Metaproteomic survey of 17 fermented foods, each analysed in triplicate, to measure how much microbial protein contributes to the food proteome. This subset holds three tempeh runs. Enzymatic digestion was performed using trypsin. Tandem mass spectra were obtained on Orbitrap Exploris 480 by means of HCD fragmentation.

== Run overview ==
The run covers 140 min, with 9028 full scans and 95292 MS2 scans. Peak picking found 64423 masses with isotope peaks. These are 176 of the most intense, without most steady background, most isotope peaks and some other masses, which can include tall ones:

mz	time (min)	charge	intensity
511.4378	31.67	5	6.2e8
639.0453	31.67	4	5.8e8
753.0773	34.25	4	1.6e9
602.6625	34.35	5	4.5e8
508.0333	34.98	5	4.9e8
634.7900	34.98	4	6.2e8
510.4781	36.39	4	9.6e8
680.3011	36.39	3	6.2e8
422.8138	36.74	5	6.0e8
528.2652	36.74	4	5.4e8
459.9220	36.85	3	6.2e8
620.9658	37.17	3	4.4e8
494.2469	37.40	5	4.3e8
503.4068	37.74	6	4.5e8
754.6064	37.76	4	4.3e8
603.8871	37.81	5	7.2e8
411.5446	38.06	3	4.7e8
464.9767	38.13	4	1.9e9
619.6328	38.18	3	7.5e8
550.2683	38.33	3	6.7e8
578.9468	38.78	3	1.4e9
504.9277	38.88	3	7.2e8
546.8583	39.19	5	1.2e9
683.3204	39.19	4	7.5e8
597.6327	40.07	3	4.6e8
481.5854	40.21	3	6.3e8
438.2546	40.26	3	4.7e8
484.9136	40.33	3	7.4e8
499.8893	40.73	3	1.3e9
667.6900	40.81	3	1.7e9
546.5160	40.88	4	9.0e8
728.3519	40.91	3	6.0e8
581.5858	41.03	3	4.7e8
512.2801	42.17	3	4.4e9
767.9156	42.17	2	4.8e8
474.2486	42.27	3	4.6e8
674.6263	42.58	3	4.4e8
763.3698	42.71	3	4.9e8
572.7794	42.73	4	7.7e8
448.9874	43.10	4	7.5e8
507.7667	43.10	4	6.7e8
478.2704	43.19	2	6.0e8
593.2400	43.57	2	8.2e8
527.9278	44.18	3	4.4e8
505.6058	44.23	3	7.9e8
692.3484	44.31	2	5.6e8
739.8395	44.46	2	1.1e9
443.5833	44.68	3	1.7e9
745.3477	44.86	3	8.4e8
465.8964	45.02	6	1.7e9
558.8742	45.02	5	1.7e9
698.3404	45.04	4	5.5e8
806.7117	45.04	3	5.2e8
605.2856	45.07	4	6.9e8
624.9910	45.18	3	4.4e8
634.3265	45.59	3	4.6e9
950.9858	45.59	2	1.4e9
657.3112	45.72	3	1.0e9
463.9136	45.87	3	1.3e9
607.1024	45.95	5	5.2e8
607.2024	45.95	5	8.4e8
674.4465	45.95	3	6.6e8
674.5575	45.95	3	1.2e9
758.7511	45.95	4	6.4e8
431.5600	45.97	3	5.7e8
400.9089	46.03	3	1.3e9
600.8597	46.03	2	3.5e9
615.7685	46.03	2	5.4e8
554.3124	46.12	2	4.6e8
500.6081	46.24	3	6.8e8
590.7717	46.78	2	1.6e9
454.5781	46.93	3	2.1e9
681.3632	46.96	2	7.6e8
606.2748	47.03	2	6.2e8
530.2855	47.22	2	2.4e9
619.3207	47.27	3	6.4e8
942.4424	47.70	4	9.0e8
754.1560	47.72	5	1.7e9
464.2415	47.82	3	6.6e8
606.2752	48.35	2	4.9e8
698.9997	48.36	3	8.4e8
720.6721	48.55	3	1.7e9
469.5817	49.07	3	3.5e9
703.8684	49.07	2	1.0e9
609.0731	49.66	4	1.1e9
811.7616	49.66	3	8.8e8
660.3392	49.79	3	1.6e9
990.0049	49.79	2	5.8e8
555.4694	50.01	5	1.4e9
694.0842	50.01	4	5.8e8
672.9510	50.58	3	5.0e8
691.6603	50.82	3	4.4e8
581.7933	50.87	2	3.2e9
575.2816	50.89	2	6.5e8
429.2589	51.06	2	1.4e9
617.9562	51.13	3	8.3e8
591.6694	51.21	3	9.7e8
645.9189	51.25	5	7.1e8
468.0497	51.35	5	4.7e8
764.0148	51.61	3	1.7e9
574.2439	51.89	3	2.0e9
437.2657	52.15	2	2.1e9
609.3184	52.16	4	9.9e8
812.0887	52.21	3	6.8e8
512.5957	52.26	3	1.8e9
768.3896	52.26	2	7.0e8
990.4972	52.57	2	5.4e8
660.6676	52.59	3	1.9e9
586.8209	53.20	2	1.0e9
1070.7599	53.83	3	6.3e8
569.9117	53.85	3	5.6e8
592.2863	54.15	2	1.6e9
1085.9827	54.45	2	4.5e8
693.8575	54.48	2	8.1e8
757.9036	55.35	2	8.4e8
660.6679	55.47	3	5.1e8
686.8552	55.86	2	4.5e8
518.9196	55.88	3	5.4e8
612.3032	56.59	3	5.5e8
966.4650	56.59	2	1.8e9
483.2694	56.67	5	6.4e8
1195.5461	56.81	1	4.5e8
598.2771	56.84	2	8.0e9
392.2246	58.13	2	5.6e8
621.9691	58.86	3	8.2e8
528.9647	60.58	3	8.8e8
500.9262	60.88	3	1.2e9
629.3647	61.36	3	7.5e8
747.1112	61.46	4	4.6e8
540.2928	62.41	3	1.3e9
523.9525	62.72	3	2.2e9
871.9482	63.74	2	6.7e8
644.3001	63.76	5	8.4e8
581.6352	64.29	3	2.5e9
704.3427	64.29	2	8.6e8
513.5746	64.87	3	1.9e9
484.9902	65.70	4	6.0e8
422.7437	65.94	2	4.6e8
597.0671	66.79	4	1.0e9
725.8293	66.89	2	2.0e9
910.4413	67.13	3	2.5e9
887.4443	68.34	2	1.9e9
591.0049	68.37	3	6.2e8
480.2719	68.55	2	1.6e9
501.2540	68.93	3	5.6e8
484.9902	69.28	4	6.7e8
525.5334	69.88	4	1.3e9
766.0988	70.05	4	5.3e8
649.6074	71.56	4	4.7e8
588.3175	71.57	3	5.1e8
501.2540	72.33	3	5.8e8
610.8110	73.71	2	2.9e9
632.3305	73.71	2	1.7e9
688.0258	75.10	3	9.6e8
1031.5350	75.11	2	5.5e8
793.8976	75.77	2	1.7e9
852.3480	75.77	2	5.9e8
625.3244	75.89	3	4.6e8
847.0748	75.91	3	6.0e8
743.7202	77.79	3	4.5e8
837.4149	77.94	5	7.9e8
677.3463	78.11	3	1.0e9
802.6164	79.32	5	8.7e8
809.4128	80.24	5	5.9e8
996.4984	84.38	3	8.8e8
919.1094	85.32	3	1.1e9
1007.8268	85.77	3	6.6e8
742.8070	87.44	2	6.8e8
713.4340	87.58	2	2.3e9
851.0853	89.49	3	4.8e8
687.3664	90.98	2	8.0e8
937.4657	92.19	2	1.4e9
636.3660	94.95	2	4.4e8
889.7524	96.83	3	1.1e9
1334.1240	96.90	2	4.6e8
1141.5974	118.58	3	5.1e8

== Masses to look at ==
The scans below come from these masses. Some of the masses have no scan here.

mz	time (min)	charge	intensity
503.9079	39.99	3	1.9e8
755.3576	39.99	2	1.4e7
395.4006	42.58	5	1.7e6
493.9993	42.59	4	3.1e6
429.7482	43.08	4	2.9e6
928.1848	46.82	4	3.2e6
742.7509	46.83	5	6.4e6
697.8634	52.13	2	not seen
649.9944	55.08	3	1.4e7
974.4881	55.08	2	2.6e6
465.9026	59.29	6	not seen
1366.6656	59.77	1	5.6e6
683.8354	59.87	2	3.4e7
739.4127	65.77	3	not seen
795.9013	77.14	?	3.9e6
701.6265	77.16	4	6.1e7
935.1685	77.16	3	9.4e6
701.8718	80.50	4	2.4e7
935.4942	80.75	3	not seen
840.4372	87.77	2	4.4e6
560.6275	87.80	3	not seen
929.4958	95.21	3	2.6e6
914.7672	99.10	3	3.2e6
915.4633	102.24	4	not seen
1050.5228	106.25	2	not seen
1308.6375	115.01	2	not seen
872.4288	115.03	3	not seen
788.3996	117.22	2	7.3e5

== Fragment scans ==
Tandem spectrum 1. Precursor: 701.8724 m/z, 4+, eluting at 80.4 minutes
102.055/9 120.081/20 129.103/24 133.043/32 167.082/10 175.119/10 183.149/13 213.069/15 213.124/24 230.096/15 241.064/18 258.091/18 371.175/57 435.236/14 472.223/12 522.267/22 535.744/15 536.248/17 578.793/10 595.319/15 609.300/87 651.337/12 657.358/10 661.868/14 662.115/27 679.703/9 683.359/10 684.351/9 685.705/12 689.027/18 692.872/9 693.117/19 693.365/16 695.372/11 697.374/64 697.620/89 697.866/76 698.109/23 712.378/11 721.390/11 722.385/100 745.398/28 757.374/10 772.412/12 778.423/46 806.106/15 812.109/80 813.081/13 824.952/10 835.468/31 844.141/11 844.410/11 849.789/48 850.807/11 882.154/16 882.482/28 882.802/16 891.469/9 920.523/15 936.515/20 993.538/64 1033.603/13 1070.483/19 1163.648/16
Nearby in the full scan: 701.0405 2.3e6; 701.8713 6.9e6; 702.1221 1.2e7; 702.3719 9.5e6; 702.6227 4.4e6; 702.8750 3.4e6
Fragment annotation: 102.055 [E immonium] | 133.043 [a1] | 175.119 [y1] | 230.096 [a2] | 258.091 [b2] | 371.175 [b3] | 435.236 [y3] | 472.223 [b4] | 522.267 [y4] | 578.793 [b10(2+)] | 609.300 [y5] | 661.868 [y24(4+)] | 662.115 [y24(4+) isotope] | 695.372 [y13-17(2+)] | 697.374 [prec-18(4+)] | 697.620 [prec-17(4+)] | 697.866 [prec-17(4+) isotope] | 712.378 [y19(3+)] | 722.385 [y6] | 745.398 [y20(3+)] | 757.374 [b13(2+)] | 778.423 [y21(3+)] | 812.109 [y22(3+)] | 824.952 [y15(2+)] | 835.468 [y7] | 882.154 [y24(3+)] | 882.482 [y24(3+) isotope] | 936.515 [y8] | 993.538 [y9] | 1163.648 [y11]
Assignment: C(cam)PLTVVQSRN(deam)ELDKGIGTIISSPYR - weak, 60%; else C(cam)PLTVVQSR(cit)NELDKGIGTIISSPYR - very weak, 15%; else C(cam)PLTVVQ(deam)SRNELDKGIGTIISSPYR - very weak, 10%

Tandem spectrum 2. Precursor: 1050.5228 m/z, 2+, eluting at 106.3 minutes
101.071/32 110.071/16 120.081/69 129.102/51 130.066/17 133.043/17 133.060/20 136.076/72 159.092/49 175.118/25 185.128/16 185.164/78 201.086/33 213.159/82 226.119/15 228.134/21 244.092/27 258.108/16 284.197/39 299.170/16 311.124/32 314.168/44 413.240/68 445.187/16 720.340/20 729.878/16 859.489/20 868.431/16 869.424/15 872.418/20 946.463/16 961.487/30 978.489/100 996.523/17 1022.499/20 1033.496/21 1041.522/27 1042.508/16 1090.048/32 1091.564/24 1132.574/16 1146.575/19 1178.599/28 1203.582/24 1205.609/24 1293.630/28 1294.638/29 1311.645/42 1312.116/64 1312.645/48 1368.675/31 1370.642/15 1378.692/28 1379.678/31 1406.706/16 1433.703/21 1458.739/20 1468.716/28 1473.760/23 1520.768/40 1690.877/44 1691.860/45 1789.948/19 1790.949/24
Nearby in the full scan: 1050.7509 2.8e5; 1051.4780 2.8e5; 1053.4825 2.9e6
Fragment annotation: nothing assigned
Assignment: none found

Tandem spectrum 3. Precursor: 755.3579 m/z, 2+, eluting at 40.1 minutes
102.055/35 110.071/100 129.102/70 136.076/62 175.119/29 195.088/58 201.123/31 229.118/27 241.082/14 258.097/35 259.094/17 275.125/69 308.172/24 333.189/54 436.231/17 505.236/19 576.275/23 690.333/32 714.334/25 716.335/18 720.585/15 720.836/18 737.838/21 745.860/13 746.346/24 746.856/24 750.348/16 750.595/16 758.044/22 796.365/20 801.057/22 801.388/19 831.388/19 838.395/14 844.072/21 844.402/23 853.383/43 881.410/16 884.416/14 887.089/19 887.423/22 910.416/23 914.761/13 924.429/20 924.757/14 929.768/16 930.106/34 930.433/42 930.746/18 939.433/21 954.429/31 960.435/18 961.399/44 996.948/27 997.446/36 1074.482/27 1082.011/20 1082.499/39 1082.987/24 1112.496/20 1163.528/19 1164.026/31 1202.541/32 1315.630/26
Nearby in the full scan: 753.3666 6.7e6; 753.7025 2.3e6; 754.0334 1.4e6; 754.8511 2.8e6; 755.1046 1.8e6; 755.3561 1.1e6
Fragment annotation: 110.071 [H immonium] | 175.119 [y1] | 195.088 [b2] | 308.172 [b3] | 436.231 [b4] | 714.334 [y6] | 746.346 [prec-18(2+)] | 961.399 [y8] | 1074.482 [y9] | 1202.541 [y10] | 1315.630 [y11]
Assignment: GHLQISC(cam)PHMSSR - very strong, 98%
Likely interfering peptide: HHGTTGVYGIDTDRQQHGTTGGYAGDTGR (4+, m/z 754.60): 275.125 [b2] | 333.189 [y3] | 505.236 [y5] | 576.275 [y6] | 690.333 [b7] | 853.383 [y9] | 910.416 [b9] | 954.429 [y10] | 1112.496 [y12]

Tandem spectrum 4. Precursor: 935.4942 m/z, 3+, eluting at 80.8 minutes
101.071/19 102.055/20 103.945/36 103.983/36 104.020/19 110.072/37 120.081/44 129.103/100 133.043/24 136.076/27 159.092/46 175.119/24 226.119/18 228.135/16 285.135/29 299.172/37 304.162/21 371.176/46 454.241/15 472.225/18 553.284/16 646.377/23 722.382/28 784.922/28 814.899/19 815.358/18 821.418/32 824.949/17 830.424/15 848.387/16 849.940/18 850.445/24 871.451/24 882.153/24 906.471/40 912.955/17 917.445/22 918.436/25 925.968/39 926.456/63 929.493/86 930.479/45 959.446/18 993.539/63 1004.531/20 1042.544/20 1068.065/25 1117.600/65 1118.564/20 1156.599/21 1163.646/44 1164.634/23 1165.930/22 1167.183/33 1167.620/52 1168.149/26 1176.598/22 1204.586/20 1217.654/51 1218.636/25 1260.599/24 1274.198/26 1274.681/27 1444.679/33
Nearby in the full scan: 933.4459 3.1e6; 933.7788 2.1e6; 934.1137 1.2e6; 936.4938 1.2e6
Fragment annotation: 101.071 [Q immonium] | 102.055 [E immonium] | 133.043 [a1] | 136.076 [Y immonium] | 175.119 [y1] | 228.135 [internal VQ] | 371.176 [b3] | 472.225 [b4] | 553.284 [b5-18] | 646.377 [y12(2+)] | 722.382 [y6] | 821.418 [b14(2+)] | 824.949 [y15(2+)] | 849.940 [b15(2+)] | 850.445 [b15(2+) isotope] | 882.153 [y24(3+)] | 906.471 [b16(2+)] | 925.968 [b17-18(2+)] | 926.456 [b17-17(2+)] | 929.493 [prec-18(3+)] | 993.539 [y9] | 1068.065 [y19(2+)] | 1117.600 [y20(2+)] | 1156.599 [b10] | 1163.646 [y11] | 1217.654 [y22(2+)] | 1274.198 [y23(2+)]
Assignment: C(cam)PLTVVQSRN(deam)ELDKGIGTIISSPYR - moderate, 80%; else C(cam)PLTVVQ(deam)SRNELDKGIGTIISSPYR - very weak, 20%

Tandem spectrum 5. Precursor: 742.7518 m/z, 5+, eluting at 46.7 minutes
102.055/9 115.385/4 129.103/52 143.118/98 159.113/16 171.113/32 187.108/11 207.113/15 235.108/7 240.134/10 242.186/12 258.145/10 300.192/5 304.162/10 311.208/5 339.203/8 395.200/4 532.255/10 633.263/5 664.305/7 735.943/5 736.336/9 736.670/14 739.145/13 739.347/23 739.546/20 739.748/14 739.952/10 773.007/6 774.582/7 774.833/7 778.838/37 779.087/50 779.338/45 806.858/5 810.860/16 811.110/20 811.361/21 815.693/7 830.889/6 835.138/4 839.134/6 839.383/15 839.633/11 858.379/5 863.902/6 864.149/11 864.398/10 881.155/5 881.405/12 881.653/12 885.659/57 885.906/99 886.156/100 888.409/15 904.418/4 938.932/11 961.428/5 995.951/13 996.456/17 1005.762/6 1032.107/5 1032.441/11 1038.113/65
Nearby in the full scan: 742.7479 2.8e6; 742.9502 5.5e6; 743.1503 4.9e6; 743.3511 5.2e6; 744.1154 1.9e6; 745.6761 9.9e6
Fragment annotation: 102.055 [E immonium] | 129.103 [y1-18] | 143.118 [a2] | 171.113 [b2] | 240.134 [b3-18] | 258.145 [b3] | 300.192 [internal LSV] | 339.203 [b4-18] | 395.200 [y6(2+)] | 532.255 [y4] | 739.145 [prec-18(5+)] | 739.347 [prec-17(5+)] | 739.546 [prec-17(5+) isotope] | 739.748 [prec-17(5+) 2nd isotope] | 739.952 [prec-17(5+) 3rd isotope] | 773.007 [y18(3+)] | 815.693 [y19(3+)] | 858.379 [y20(3+)] | 904.418 [y7] | 1005.762 [y24(3+)] | 1038.113 [y25(3+)]
Assignment: GLSVIKPPTDEQQQRPQEEEEEEEDEKPQC(cam)K - strong, 90%

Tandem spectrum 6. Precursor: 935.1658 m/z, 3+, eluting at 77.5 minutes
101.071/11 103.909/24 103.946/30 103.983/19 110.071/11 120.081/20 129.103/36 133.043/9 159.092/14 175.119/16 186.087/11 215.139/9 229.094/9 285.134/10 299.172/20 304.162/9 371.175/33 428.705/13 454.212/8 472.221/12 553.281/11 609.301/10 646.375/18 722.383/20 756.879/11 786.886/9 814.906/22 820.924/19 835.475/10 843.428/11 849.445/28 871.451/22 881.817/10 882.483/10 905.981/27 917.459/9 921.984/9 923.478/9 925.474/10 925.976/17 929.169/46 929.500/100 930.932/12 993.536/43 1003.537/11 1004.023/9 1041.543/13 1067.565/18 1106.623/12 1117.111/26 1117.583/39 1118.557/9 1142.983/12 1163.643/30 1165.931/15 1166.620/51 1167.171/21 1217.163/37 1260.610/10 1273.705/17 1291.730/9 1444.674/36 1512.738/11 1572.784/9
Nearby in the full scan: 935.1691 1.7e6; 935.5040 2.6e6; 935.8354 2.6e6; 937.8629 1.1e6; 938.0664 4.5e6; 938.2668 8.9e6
Fragment annotation: 101.071 [Q immonium] | 133.043 [a1] | 175.119 [y1] | 215.139 [internal LT] | 371.175 [b3] | 454.212 [b4-18] | 472.221 [b4] | 553.281 [b5-18] | 609.301 [y5] | 646.375 [y12(2+)] | 722.383 [y6] | 756.879 [b13(2+)] | 820.924 [b14(2+)] | 835.475 [y7] | 849.445 [b15(2+)] | 881.817 [y24(3+)] | 905.981 [b16(2+)] | 925.474 [b17-18(2+)] | 925.976 [b17-17(2+)] | 929.169 [prec-18(3+)] | 929.500 [prec-17(3+)] | 993.536 [y9] | 1003.537 [y18(2+)] | 1041.543 [b9] | 1067.565 [y19(2+)] | 1106.623 [y10] | 1117.111 [y20(2+)] | 1163.643 [y11] | 1217.163 [y22(2+)] | 1273.705 [y23(2+)] | 1291.730 [y12] | 1512.738 [b13]
Assignment: C(cam)PLTVVQSRNELDKGIGTIISSPYR - very strong, 99%

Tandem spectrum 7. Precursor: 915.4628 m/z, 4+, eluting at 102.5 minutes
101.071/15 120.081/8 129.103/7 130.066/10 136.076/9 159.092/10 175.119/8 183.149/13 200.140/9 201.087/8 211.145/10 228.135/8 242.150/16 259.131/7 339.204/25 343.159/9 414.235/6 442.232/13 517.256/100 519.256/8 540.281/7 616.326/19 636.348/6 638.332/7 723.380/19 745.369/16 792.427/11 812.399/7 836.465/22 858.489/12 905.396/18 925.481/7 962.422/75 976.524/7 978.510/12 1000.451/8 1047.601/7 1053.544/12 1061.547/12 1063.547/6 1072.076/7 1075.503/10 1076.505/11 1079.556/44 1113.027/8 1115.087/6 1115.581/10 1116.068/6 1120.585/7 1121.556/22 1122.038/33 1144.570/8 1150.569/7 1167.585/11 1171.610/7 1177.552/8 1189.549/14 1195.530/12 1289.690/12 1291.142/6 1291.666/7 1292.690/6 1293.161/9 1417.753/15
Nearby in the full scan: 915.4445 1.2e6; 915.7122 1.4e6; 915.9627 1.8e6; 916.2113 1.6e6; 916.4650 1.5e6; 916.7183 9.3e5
Fragment annotation: nothing assigned
Assignment: unknown

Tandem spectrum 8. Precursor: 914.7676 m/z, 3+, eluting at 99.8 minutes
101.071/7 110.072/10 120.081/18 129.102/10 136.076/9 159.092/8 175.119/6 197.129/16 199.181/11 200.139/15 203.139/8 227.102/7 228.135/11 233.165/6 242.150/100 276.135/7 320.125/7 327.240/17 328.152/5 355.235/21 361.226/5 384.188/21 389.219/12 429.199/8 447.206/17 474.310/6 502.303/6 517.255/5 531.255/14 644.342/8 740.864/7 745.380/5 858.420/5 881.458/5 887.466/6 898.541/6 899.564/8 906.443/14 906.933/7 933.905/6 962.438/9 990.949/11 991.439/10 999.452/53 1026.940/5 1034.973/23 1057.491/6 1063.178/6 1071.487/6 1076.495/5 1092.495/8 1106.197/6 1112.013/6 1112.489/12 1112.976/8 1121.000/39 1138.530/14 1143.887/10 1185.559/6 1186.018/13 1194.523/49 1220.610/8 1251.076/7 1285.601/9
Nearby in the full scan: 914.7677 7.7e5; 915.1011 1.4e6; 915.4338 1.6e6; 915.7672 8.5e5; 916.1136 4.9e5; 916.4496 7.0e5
Fragment annotation: 101.071 [a2] | 110.072 [H immonium] | 120.081 [F immonium] | 242.150 [b3] | 276.135 [internal QF] | 320.125 [internal FGD] | 327.240 [a4] | 355.235 [b4] | 384.188 [y3] | 474.310 [a5] | 502.303 [b5] | 531.255 [y4] | 644.342 [y5] | 745.380 [b8] | 990.949 [y16-17(2+)] | 999.452 [y16(2+)] | 1034.973 [y17(2+)] | 1092.495 [y18(2+)] | 1112.489 [y19-17(2+)] | 1121.000 [y19(2+)] | 1138.530 [y9] | 1186.018 [y20-17(2+)] | 1194.523 [y20(2+)] | 1251.076 [y21(2+)] | 1285.601 [y10]
Assignment: GALIFGDAPNNMQQFHNQDIFHDL - strong, 90%

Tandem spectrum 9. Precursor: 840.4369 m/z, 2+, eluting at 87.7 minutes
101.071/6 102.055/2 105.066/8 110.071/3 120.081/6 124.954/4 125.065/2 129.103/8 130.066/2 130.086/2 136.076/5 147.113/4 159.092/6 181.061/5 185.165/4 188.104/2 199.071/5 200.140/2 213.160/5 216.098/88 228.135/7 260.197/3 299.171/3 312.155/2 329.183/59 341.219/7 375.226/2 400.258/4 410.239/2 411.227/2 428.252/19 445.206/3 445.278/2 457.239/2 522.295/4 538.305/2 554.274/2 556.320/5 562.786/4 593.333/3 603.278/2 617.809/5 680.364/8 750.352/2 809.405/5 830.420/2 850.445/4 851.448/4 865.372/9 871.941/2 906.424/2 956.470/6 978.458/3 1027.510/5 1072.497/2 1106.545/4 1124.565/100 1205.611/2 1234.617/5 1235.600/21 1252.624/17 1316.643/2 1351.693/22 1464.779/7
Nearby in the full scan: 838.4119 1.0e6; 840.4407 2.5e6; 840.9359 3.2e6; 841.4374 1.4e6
Fragment annotation: 101.071 [Q immonium] | 102.055 [E immonium] | 120.081 [F immonium] | 129.103 [y1-18] | 130.086 [y1-17] | 147.113 [y1] | 185.165 [internal IV-28] | 188.104 [a2] | 199.071 [b2-17] | 200.140 [internal VQ-28] | 213.160 [internal IV] | 216.098 [b2] | 228.135 [internal VQ] | 260.197 [y2] | 312.155 [b3-17] | 329.183 [b3] | 341.219 [internal QIV] | 375.226 [y3] | 400.258 [a4] | 410.239 [b4-18] | 411.227 [b4-17] | 428.252 [b4] | 445.206 [internal PAFE] | 522.295 [y4] | 538.305 [b5-18] | 554.274 [y10-17(2+)] | 562.786 [y10(2+)] | 593.333 [y5] | 603.278 [internal PAFESA] | 617.809 [y11-18(2+)] | 680.364 [y6] | 809.405 [y7] | 956.470 [y8] | 1027.510 [y9] | 1106.545 [y10-18] | 1124.565 [y10] | 1234.617 [y11-18] | 1235.600 [y11-17] | 1252.624 [y11] | 1351.693 [y12] | 1464.779 [y13]
Assignment: SQIVQPAFESAFDLK - very strong, 99%

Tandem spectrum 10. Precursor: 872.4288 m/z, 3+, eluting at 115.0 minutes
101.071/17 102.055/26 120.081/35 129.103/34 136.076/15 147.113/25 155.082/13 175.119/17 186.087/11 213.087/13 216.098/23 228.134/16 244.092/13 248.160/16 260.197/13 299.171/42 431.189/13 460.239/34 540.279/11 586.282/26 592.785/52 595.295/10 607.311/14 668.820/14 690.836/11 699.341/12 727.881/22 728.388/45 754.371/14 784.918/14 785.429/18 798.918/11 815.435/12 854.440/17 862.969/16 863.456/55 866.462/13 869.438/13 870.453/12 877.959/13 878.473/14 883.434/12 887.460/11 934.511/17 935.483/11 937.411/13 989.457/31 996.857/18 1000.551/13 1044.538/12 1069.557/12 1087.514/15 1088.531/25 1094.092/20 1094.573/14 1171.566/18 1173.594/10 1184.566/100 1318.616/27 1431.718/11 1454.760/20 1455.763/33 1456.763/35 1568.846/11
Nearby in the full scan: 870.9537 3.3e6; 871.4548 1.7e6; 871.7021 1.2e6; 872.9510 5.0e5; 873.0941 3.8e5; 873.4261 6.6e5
Fragment annotation: 102.055 [E immonium] | 120.081 [F immonium] | 129.103 [y1-18] | 136.076 [Y immonium] | 147.113 [y1] | 228.134 [internal GVA] | 248.160 [y2] | 460.239 [y4] | 592.785 [y10(2+)] | 607.311 [y5] | 754.371 [y6] | 883.434 [y7] | 989.457 [b10] | 1087.514 [y9] | 1088.531 [b11] | 1171.566 [b12-18] | 1184.566 [y10] | 1318.616 [b13] | 1431.718 [b14]
Assignment: YPIGVASEGDVTELPGFEFFPDTK - strong, 90%

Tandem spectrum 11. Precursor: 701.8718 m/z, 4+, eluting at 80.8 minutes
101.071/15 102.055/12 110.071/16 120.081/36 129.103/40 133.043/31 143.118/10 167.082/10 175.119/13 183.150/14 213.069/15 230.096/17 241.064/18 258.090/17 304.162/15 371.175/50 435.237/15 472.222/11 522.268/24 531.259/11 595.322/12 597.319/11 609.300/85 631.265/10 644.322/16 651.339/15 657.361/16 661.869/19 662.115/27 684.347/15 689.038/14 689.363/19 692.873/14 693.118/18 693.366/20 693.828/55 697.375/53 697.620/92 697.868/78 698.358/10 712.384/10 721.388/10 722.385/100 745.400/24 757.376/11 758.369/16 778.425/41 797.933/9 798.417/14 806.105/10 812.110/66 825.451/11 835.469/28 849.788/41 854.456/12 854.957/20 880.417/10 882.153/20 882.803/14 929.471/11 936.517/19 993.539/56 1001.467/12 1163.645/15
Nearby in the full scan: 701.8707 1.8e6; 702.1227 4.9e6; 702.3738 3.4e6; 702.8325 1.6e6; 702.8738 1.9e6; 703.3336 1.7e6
Compared with scan 6, the neutral mass is about 0.98 Da heavier. Shared peaks include scan 6's b3, b4, y1, y5, y6, y7, y9 and y11. Moved by the same mass, divided by the ion's charge: that scan's b13(2+) to 757.376, y24(3+) to 882.153.
Fragment annotation: 101.071 [Q immonium] | 102.055 [E immonium] | 133.043 [a1] | 175.119 [y1] | 230.096 [a2] | 258.090 [b2] | 371.175 [b3] | 435.237 [y3] | 472.222 [b4] | 522.268 [y4] | 609.300 [y5] | 661.869 [y24(4+)] | 662.115 [y24(4+) isotope] | 697.375 [prec-18(4+)] | 697.620 [prec-17(4+)] | 697.868 [prec-17(4+) isotope] | 712.384 [y19(3+)] | 722.385 [y6] | 745.400 [y20(3+)] | 757.376 [b13(2+)] | 778.425 [y21(3+)] | 798.417 [b7] | 812.110 [y22(3+)] | 835.469 [y7] | 849.788 [y23(3+)] | 882.153 [y24(3+)] | 936.517 [y8] | 993.539 [y9] | 1163.645 [y11]
Assignment: C(cam)PLTVVQSRN(deam)ELDKGIGTIISSPYR - weak, 55%; else C(cam)PLTVVQSR(cit)NELDKGIGTIISSPYR - very weak, 25%; else C(cam)PLTVVQ(deam)SRNELDKGIGTIISSPYR - very weak, 10%

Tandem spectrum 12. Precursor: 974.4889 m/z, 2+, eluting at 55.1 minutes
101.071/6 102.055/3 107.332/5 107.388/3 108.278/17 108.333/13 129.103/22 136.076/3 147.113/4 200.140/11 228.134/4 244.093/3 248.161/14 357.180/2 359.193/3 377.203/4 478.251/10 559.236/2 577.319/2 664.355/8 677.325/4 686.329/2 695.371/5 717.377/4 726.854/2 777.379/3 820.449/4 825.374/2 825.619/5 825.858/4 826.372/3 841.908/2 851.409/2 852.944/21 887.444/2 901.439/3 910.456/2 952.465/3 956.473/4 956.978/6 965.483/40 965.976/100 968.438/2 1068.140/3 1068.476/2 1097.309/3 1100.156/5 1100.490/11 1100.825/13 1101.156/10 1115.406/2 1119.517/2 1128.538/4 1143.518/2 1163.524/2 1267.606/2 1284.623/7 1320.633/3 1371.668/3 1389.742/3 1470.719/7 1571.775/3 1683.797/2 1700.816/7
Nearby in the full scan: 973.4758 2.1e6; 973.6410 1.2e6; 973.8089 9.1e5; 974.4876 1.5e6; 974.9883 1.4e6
Fragment annotation: 101.071 [a1] | 102.055 [E immonium] | 129.103 [y1-18] | 147.113 [y1] | 244.093 [b2] | 248.161 [y2] | 357.180 [b3] | 359.193 [y3-18] | 377.203 [y3] | 478.251 [y4] | 559.236 [b5] | 577.319 [y5] | 664.355 [y6] | 677.325 [b13-18(2+)] | 686.329 [b13(2+)] | 695.371 [y13(2+)] | 726.854 [b14-18(2+)] | 777.379 [b15-18(2+)] | 820.449 [y8] | 841.908 [b16-18(2+)] | 852.944 [y16(2+)] | 901.439 [b17(2+)] | 910.456 [y17(2+)] | 965.483 [prec-18(2+)] | 965.976 [prec-17(2+)] | 1128.538 [b10] | 1267.606 [b12-17] | 1284.623 [b12] | 1371.668 [b13] | 1389.742 [y13] | 1470.719 [b14] | 1571.775 [b15] | 1683.797 [b16-17] | 1700.816 [b16]
Assignment: QDISDVARNEGVSVTETK - very strong, 99%

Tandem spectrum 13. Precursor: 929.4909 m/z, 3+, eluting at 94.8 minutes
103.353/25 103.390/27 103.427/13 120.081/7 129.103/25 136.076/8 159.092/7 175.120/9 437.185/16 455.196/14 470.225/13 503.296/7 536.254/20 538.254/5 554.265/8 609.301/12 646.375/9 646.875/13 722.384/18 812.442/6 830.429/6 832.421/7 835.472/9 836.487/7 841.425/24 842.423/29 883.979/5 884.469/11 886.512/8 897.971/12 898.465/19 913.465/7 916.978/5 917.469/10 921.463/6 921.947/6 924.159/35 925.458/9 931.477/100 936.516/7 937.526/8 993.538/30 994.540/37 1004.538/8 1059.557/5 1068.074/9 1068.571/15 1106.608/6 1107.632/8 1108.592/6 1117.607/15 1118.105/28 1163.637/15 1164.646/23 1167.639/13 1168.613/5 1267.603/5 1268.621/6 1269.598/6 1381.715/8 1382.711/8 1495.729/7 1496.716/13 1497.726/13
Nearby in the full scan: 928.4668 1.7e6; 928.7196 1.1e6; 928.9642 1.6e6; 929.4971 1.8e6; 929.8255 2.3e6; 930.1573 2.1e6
Compared with scan 6, this peptide measures about 17.02 Da lighter. Shared peaks include that scan's y1, y5, y6, y7, y9, y10, y11 and y12(2+). Shifted by that mass: that scan's b4 to 455.196, b13 to 1495.729.
Fragment annotation: 136.076 [Y immonium] | 175.120 [y1] | 437.185 [b4-18] | 455.196 [b4] | 536.254 [b5-18] | 554.265 [b5] | 609.301 [y5] | 646.375 [y12(2+)] | 646.875 [y12(2+) isotope] | 722.384 [y6] | 832.421 [b15-17(2+)] | 835.472 [y7] | 916.978 [b17-18(2+)] | 917.469 [b17-17(2+)] | 936.516 [y8] | 993.538 [y9] | 994.540 [y18-18(2+)] | 1106.608 [y10] | 1108.592 [y20-17(2+)] | 1163.637 [y11] | 1267.603 [b11] | 1495.729 [b13]
Assignment: C(pyrocam)PLTVVQSRNELDKGIGTIISSPYR - moderate, 70%

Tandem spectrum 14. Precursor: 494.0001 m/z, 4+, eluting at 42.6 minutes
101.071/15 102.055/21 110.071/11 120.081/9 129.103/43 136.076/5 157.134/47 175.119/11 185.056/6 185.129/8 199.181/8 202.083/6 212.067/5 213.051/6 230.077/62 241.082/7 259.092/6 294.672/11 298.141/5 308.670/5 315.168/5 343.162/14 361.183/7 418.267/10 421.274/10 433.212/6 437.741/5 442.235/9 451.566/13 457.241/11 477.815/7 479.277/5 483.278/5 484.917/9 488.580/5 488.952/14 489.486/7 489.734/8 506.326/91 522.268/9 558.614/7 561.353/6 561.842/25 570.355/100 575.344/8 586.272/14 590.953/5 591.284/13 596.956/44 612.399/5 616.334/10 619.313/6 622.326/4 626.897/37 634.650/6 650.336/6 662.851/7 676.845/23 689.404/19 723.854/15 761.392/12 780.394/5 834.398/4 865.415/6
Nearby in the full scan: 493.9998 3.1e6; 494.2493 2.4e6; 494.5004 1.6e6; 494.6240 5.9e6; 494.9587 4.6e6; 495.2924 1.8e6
Fragment annotation: 102.055 [E immonium] | 110.071 [H immonium] | 120.081 [F immonium] | 157.134 [a2] | 175.119 [y1] | 185.129 [b2] | 315.168 [internal EKG] | 343.162 [internal IDN] | 361.183 [y3] | 558.614 [y14(3+)] | 586.272 [y10(2+)] | 596.956 [y15(3+)] | 634.650 [y16(3+)] | 723.854 [y12(2+)] | 780.394 [y13(2+)] | 834.398 [y7]
Assignment: AIDNIFKHEASEEKGER - very strong, 99%

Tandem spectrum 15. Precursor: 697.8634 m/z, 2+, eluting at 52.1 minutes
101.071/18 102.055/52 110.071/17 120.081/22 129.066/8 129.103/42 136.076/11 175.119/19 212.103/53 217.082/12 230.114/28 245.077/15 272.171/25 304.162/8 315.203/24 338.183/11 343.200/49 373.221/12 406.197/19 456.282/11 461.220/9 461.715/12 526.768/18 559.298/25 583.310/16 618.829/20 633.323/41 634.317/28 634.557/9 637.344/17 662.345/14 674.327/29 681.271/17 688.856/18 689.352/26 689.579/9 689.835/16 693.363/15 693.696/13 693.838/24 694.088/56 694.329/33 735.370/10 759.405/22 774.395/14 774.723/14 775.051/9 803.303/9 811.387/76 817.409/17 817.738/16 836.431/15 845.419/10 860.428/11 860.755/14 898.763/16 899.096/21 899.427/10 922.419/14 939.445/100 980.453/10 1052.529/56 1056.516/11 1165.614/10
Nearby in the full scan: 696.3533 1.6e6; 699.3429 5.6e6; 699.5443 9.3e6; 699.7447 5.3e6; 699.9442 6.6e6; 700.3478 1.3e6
Fragment annotation: 101.071 [Q immonium] | 110.071 [H immonium] | 175.119 [y1] | 212.103 [b3-18] | 230.114 [b3] | 272.171 [y2] | 315.203 [a4] | 343.200 [b4] | 373.221 [y3] | 406.197 [y6(2+)] | 456.282 [b5] | 461.220 [y7-18(2+)] | 461.715 [y7-17(2+)] | 526.768 [y8(2+)] | 559.298 [y4] | 583.310 [y9(2+)] | 618.829 [y10(2+)] | 662.345 [y11(2+)] | 674.327 [y5] | 688.856 [prec-18(2+)] | 689.352 [prec-17(2+)] | 811.387 [y6] | 836.431 [b8] | 922.419 [y7-17] | 939.445 [y7] | 1052.529 [y8] | 1165.614 [y9]
Assignment: ASALIQHDWTPR - very strong, 99%

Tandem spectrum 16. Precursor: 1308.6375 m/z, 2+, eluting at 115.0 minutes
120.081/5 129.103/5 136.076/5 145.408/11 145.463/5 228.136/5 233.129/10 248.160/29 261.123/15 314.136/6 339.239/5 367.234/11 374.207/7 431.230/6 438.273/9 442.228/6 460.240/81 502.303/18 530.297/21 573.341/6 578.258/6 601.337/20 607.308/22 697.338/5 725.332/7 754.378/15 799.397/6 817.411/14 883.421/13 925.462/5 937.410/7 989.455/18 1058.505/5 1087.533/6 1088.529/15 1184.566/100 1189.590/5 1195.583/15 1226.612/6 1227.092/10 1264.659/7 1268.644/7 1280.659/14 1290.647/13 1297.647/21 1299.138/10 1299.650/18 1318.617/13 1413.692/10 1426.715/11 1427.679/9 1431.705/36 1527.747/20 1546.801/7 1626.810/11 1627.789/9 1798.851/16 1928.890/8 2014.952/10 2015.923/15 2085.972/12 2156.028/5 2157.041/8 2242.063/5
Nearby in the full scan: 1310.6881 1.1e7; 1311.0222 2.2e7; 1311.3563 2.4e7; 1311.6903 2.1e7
Fragment annotation: 120.081 [F immonium] | 129.103 [y1-18] | 136.076 [Y immonium] | 228.136 [internal GVA] | 233.129 [a2] | 248.160 [y2] | 261.123 [b2] | 314.136 [internal PDT] | 367.234 [internal PIGV] | 374.207 [b3] | 431.230 [b4] | 438.273 [internal PIGVA] | 442.228 [y4-18] | 460.240 [y4] | 502.303 [a5] | 530.297 [b5] | 573.341 [a6] | 578.258 [internal PGFEF] | 601.337 [b6] | 607.308 [y5] | 725.332 [internal PGFEFF] | 754.378 [y6] | 799.397 [b8-18] | 817.411 [b8] | 883.421 [y7] | 989.455 [b10] | 1088.529 [b11] | 1184.566 [y10] | 1189.590 [b12] | 1226.612 [y23(2+)] | 1297.647 [y11] | 1299.138 [prec-18(2+)] | 1299.650 [prec-18(2+) isotope] | 1318.617 [b13] | 1413.692 [b14-18] | 1431.705 [b14] | 1527.747 [y13] | 1626.810 [y14] | 1798.851 [y16] | 2014.952 [y18] | 2085.972 [y19] | 2156.028 [b20] | 2157.041 [b20 isotope] | 2242.063 [y21]
Assignment: YPIGVASEGDVTELPGFEFFPDTK via the M+1 peak - very strong, 99%

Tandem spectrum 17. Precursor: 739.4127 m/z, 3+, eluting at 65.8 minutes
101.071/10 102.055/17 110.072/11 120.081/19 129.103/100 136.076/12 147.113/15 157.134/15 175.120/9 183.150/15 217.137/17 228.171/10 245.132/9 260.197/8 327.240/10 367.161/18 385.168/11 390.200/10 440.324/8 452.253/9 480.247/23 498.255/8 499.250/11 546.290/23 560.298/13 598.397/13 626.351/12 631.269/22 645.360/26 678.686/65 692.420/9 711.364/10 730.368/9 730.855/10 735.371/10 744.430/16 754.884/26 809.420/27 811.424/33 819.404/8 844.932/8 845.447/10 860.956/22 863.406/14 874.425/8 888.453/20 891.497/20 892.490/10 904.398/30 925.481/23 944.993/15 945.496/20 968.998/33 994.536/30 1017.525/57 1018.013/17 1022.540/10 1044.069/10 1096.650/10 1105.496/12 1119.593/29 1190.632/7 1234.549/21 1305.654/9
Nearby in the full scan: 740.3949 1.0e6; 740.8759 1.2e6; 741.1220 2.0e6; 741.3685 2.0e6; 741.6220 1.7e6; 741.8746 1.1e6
Fragment annotation: 102.055 [E immonium] | 120.081 [F immonium] | 129.103 [y1-18] | 147.113 [y1] | 228.171 [b2] | 327.240 [b3] | 390.200 [y3] | 440.324 [b4] | 499.250 [internal PSKDA] | 546.290 [y5] | 560.298 [y10(2+)] | 598.397 [b6] | 645.360 [y6] | 744.430 [y7] | 809.420 [y15(2+)] | 844.932 [y16(2+)] | 888.453 [y17(2+)] | 891.497 [y8] | 944.993 [y18(2+)] | 945.496 [y18(2+) isotope] | 994.536 [y19(2+)] | 1022.540 [y9] | 1044.069 [y20(2+)] | 1096.650 [b11] | 1119.593 [y10] | 1190.632 [y11] | 1305.654 [y12]
Assignment: KVVISAPSKDAPMFVVGVNEK via the M+1 peak - very strong, 99%

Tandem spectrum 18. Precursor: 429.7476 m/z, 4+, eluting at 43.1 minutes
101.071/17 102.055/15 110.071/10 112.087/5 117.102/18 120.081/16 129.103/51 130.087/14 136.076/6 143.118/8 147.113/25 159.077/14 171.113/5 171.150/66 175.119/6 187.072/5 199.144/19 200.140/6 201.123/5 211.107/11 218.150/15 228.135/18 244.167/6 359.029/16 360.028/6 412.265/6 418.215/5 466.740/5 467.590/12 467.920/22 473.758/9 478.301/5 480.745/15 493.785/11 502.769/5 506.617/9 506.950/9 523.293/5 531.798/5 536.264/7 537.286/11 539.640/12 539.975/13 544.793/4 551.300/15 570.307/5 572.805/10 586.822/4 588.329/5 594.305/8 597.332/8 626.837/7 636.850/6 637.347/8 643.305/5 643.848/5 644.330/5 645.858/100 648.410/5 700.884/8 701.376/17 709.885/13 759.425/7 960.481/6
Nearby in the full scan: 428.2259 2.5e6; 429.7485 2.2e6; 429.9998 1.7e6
Fragment annotation: 101.071 [Q immonium] | 110.071 [H immonium] | 112.087 [R-17 immonium] | 120.081 [F immonium] | 129.103 [y1-18] | 130.087 [y1-17] | 143.118 [internal GI-28] | 147.113 [y1] | 171.113 [internal GI] | 171.150 [a2] | 199.144 [b2] | 200.140 [y2-18] | 201.123 [y2-17] | 218.150 [y2] | 228.135 [internal VQ] | 478.301 [y4] | 506.617 [y13(3+)] | 506.950 [y13(3+) isotope] | 539.640 [y14(3+)] | 539.975 [y14(3+) isotope] | 588.329 [y10-18(2+)] | 597.332 [y10(2+)] | 636.850 [y11-18(2+)] | 637.347 [y11-17(2+)] | 643.305 [internal PHRHD] | 645.858 [y11(2+)] | 648.410 [y6] | 700.884 [y12-18(2+)] | 701.376 [y12-17(2+)] | 709.885 [y12(2+)] | 759.425 [y13(2+)]
Assignment: VVVQPHRHDGIFIAK - very strong, 99%

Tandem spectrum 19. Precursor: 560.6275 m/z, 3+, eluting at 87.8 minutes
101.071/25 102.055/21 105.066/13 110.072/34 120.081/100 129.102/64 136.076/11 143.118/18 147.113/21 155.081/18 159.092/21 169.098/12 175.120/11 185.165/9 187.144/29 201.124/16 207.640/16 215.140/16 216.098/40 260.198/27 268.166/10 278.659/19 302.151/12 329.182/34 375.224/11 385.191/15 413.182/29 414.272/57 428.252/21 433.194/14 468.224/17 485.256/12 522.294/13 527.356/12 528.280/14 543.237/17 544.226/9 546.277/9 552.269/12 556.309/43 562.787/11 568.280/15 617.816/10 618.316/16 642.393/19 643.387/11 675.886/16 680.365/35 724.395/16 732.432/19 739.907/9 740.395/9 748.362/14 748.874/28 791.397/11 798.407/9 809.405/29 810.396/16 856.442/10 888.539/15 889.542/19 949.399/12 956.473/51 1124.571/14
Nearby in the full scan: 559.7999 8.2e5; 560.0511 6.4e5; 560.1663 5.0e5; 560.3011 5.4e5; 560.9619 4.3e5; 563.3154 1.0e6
Same neutral mass as scan 9, at another charge and at about the same time. Recurring here: that scan's y2, y3, y4, y6, y7, y8, y10 and y10(2+).
Fragment annotation: 101.071 [Q immonium] | 102.055 [E immonium] | 120.081 [F immonium] | 129.102 [y1-18] | 147.113 [y1] | 216.098 [b2] | 260.198 [y2] | 329.182 [b3] | 375.224 [y3] | 428.252 [b4] | 522.294 [y4] | 556.309 [b5] | 562.787 [y10(2+)] | 617.816 [y11-18(2+)] | 680.365 [y6] | 724.395 [b7] | 791.397 [y7-18] | 809.405 [y7] | 956.473 [y8] | 1124.571 [y10]
Assignment: SQIVQPAFESAFDLK - very strong, 99%

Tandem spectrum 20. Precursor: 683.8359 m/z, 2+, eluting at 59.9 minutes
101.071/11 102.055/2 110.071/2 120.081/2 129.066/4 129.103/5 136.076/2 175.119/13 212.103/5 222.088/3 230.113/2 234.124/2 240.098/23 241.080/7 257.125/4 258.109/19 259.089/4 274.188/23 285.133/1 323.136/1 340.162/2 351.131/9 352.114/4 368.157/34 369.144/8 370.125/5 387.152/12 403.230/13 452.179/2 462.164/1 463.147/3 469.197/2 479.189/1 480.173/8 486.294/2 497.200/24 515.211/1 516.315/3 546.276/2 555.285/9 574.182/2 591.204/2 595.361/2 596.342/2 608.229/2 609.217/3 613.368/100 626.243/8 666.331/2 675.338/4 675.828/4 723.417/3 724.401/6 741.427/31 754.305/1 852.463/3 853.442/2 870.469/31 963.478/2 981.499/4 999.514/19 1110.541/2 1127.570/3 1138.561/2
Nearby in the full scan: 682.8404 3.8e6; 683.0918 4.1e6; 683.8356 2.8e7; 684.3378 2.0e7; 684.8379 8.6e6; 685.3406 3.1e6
Fragment annotation: 101.071 [Q immonium] | 102.055 [E immonium] | 175.119 [y1] | 212.103 [a2] | 222.088 [b2-18] | 230.113 [internal QE-28] | 240.098 [b2] | 257.125 [internal QQ] | 258.109 [internal QE] | 274.188 [y2] | 340.162 [a3] | 351.131 [b3-17] | 368.157 [b3] | 369.144 [internal QEE-18] | 387.152 [internal QEE] | 403.230 [y3] | 479.189 [b4-18] | 480.173 [b4-17] | 497.200 [b4] | 515.211 [internal QQEE] | 516.315 [y4] | 555.285 [y9-18(2+)] | 595.361 [y5-18] | 596.342 [y5-17] | 608.229 [b5-18] | 609.217 [b5-17] | 613.368 [y5] | 626.243 [b5] | 723.417 [y6-18] | 724.401 [y6-17] | 741.427 [y6] | 754.305 [b6] | 852.463 [y7-18] | 853.442 [y7-17] | 870.469 [y7] | 981.499 [y8-18] | 999.514 [y8] | 1110.541 [y9-17] | 1127.570 [y9]
Assignment: (pyro)-QQQEEQPLEVR - very strong, 99%

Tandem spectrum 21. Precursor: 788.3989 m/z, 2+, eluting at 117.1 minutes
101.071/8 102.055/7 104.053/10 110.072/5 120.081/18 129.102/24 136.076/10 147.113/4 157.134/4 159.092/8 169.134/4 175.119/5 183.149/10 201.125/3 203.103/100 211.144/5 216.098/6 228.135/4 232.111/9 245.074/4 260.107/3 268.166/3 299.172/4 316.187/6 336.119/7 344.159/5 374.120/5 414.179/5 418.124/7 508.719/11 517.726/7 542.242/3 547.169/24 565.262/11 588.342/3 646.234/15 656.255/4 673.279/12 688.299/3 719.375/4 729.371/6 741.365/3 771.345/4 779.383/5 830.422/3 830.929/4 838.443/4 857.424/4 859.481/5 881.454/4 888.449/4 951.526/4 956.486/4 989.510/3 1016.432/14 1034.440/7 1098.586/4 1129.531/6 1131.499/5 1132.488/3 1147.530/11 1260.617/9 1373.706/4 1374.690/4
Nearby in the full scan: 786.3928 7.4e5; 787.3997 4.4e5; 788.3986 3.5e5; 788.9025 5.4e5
Fragment annotation: 101.071 [Q immonium] | 104.053 [M immonium] | 136.076 [Y immonium] | 183.149 [internal LP-28] | 203.103 [y2] | 211.144 [internal LP] | 228.135 [internal VQ] | 232.111 [internal QM-28] | 260.107 [internal QM] | 316.187 [y3] | 414.179 [b4] | 542.242 [b5] | 588.342 [internal PYTLL] | 656.255 [b6-17] | 673.279 [b6] | 779.383 [prec-18(2+)] | 1016.432 [b9-18] | 1034.440 [b9] | 1129.531 [b10-18] | 1147.530 [b10] | 1260.617 [b11] | 1373.706 [b12]
Assignment: C(cam)GPVQMPYTLLLPS - very strong, 99%

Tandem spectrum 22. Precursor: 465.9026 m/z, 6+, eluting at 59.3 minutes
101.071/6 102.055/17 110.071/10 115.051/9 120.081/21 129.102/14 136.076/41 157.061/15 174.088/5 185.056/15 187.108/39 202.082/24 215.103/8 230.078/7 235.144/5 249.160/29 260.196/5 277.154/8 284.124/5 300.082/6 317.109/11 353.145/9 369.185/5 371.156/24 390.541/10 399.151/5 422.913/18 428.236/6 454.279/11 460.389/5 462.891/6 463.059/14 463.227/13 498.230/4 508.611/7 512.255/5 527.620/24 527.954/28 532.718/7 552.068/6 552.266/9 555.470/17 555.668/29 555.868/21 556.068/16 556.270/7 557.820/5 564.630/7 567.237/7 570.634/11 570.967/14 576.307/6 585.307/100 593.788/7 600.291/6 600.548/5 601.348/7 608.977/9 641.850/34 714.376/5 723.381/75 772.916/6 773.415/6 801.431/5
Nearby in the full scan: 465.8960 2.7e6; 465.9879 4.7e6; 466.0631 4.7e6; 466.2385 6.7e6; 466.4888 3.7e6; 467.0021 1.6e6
Fragment annotation: 102.055 [E immonium] | 110.071 [H immonium] | 120.081 [F immonium] | 129.102 [y1-18] | 136.076 [Y immonium] | 249.160 [internal YL-28] | 260.196 [y2] | 277.154 [internal YL] | 390.541 [y10(3+)] | 428.236 [y11(3+)] | 454.279 [y4] | 498.230 [internal PRDE] | 564.630 [y14(3+)] | 576.307 [y10-18(2+)] | 585.307 [y10(2+)] | 601.348 [y5] | 641.850 [y11(2+)] | 714.376 [y12-18(2+)] | 723.381 [y12(2+)] | 772.916 [y13(2+)] | 773.415 [y13(2+) isotope] | 801.431 [y7]
Assignment: KDPN(deam)SEKPSDFVYLPRDEAFGHLK - moderate, 80%; else KDPNSEKPSDFVYLPRDEAFGHLK via the M+1 peak - very weak, 10%

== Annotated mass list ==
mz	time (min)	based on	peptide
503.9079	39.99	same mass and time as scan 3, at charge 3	GHLQISC(cam)PHMSSR
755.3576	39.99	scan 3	GHLQISC(cam)PHMSSR
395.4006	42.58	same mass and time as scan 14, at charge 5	AIDNIFKHEASEEKGER
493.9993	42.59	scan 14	AIDNIFKHEASEEKGER
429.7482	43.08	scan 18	VVVQPHRHDGIFIAK
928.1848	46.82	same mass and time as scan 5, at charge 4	GLSVIKPPTDEQQQRPQEEEEEEEDEKPQC(cam)K
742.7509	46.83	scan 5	GLSVIKPPTDEQQQRPQEEEEEEEDEKPQC(cam)K
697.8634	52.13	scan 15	ASALIQHDWTPR
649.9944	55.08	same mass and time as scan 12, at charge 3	QDISDVARNEGVSVTETK
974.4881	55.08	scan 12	QDISDVARNEGVSVTETK
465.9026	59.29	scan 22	KDPN(deam)SEKPSDFVYLPRDEAFGHLK (uncertain)
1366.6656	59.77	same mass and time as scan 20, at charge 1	(pyro)-QQQEEQPLEVR
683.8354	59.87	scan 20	(pyro)-QQQEEQPLEVR
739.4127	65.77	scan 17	KVVISAPSKDAPMFVVGVNEK via the M+1 peak
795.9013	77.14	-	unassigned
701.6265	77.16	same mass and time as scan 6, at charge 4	C(cam)PLTVVQSRNELDKGIGTIISSPYR
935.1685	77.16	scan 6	C(cam)PLTVVQSRNELDKGIGTIISSPYR
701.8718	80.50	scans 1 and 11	C(cam)PLTVVQSRN(deam)ELDKGIGTIISSPYR (site uncertain)
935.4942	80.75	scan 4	C(cam)PLTVVQSRN(deam)ELDKGIGTIISSPYR (site uncertain)
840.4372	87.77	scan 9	SQIVQPAFESAFDLK
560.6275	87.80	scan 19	SQIVQPAFESAFDLK
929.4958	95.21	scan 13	C(pyrocam)PLTVVQSRNELDKGIGTIISSPYR (uncertain)
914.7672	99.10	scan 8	GALIFGDAPNNMQQFHNQDIFHDL
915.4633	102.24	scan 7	unassigned
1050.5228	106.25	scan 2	unassigned
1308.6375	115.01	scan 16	YPIGVASEGDVTELPGFEFFPDTK via the M+1 peak
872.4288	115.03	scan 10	YPIGVASEGDVTELPGFEFFPDTK
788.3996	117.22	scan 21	C(cam)GPVQMPYTLLLPS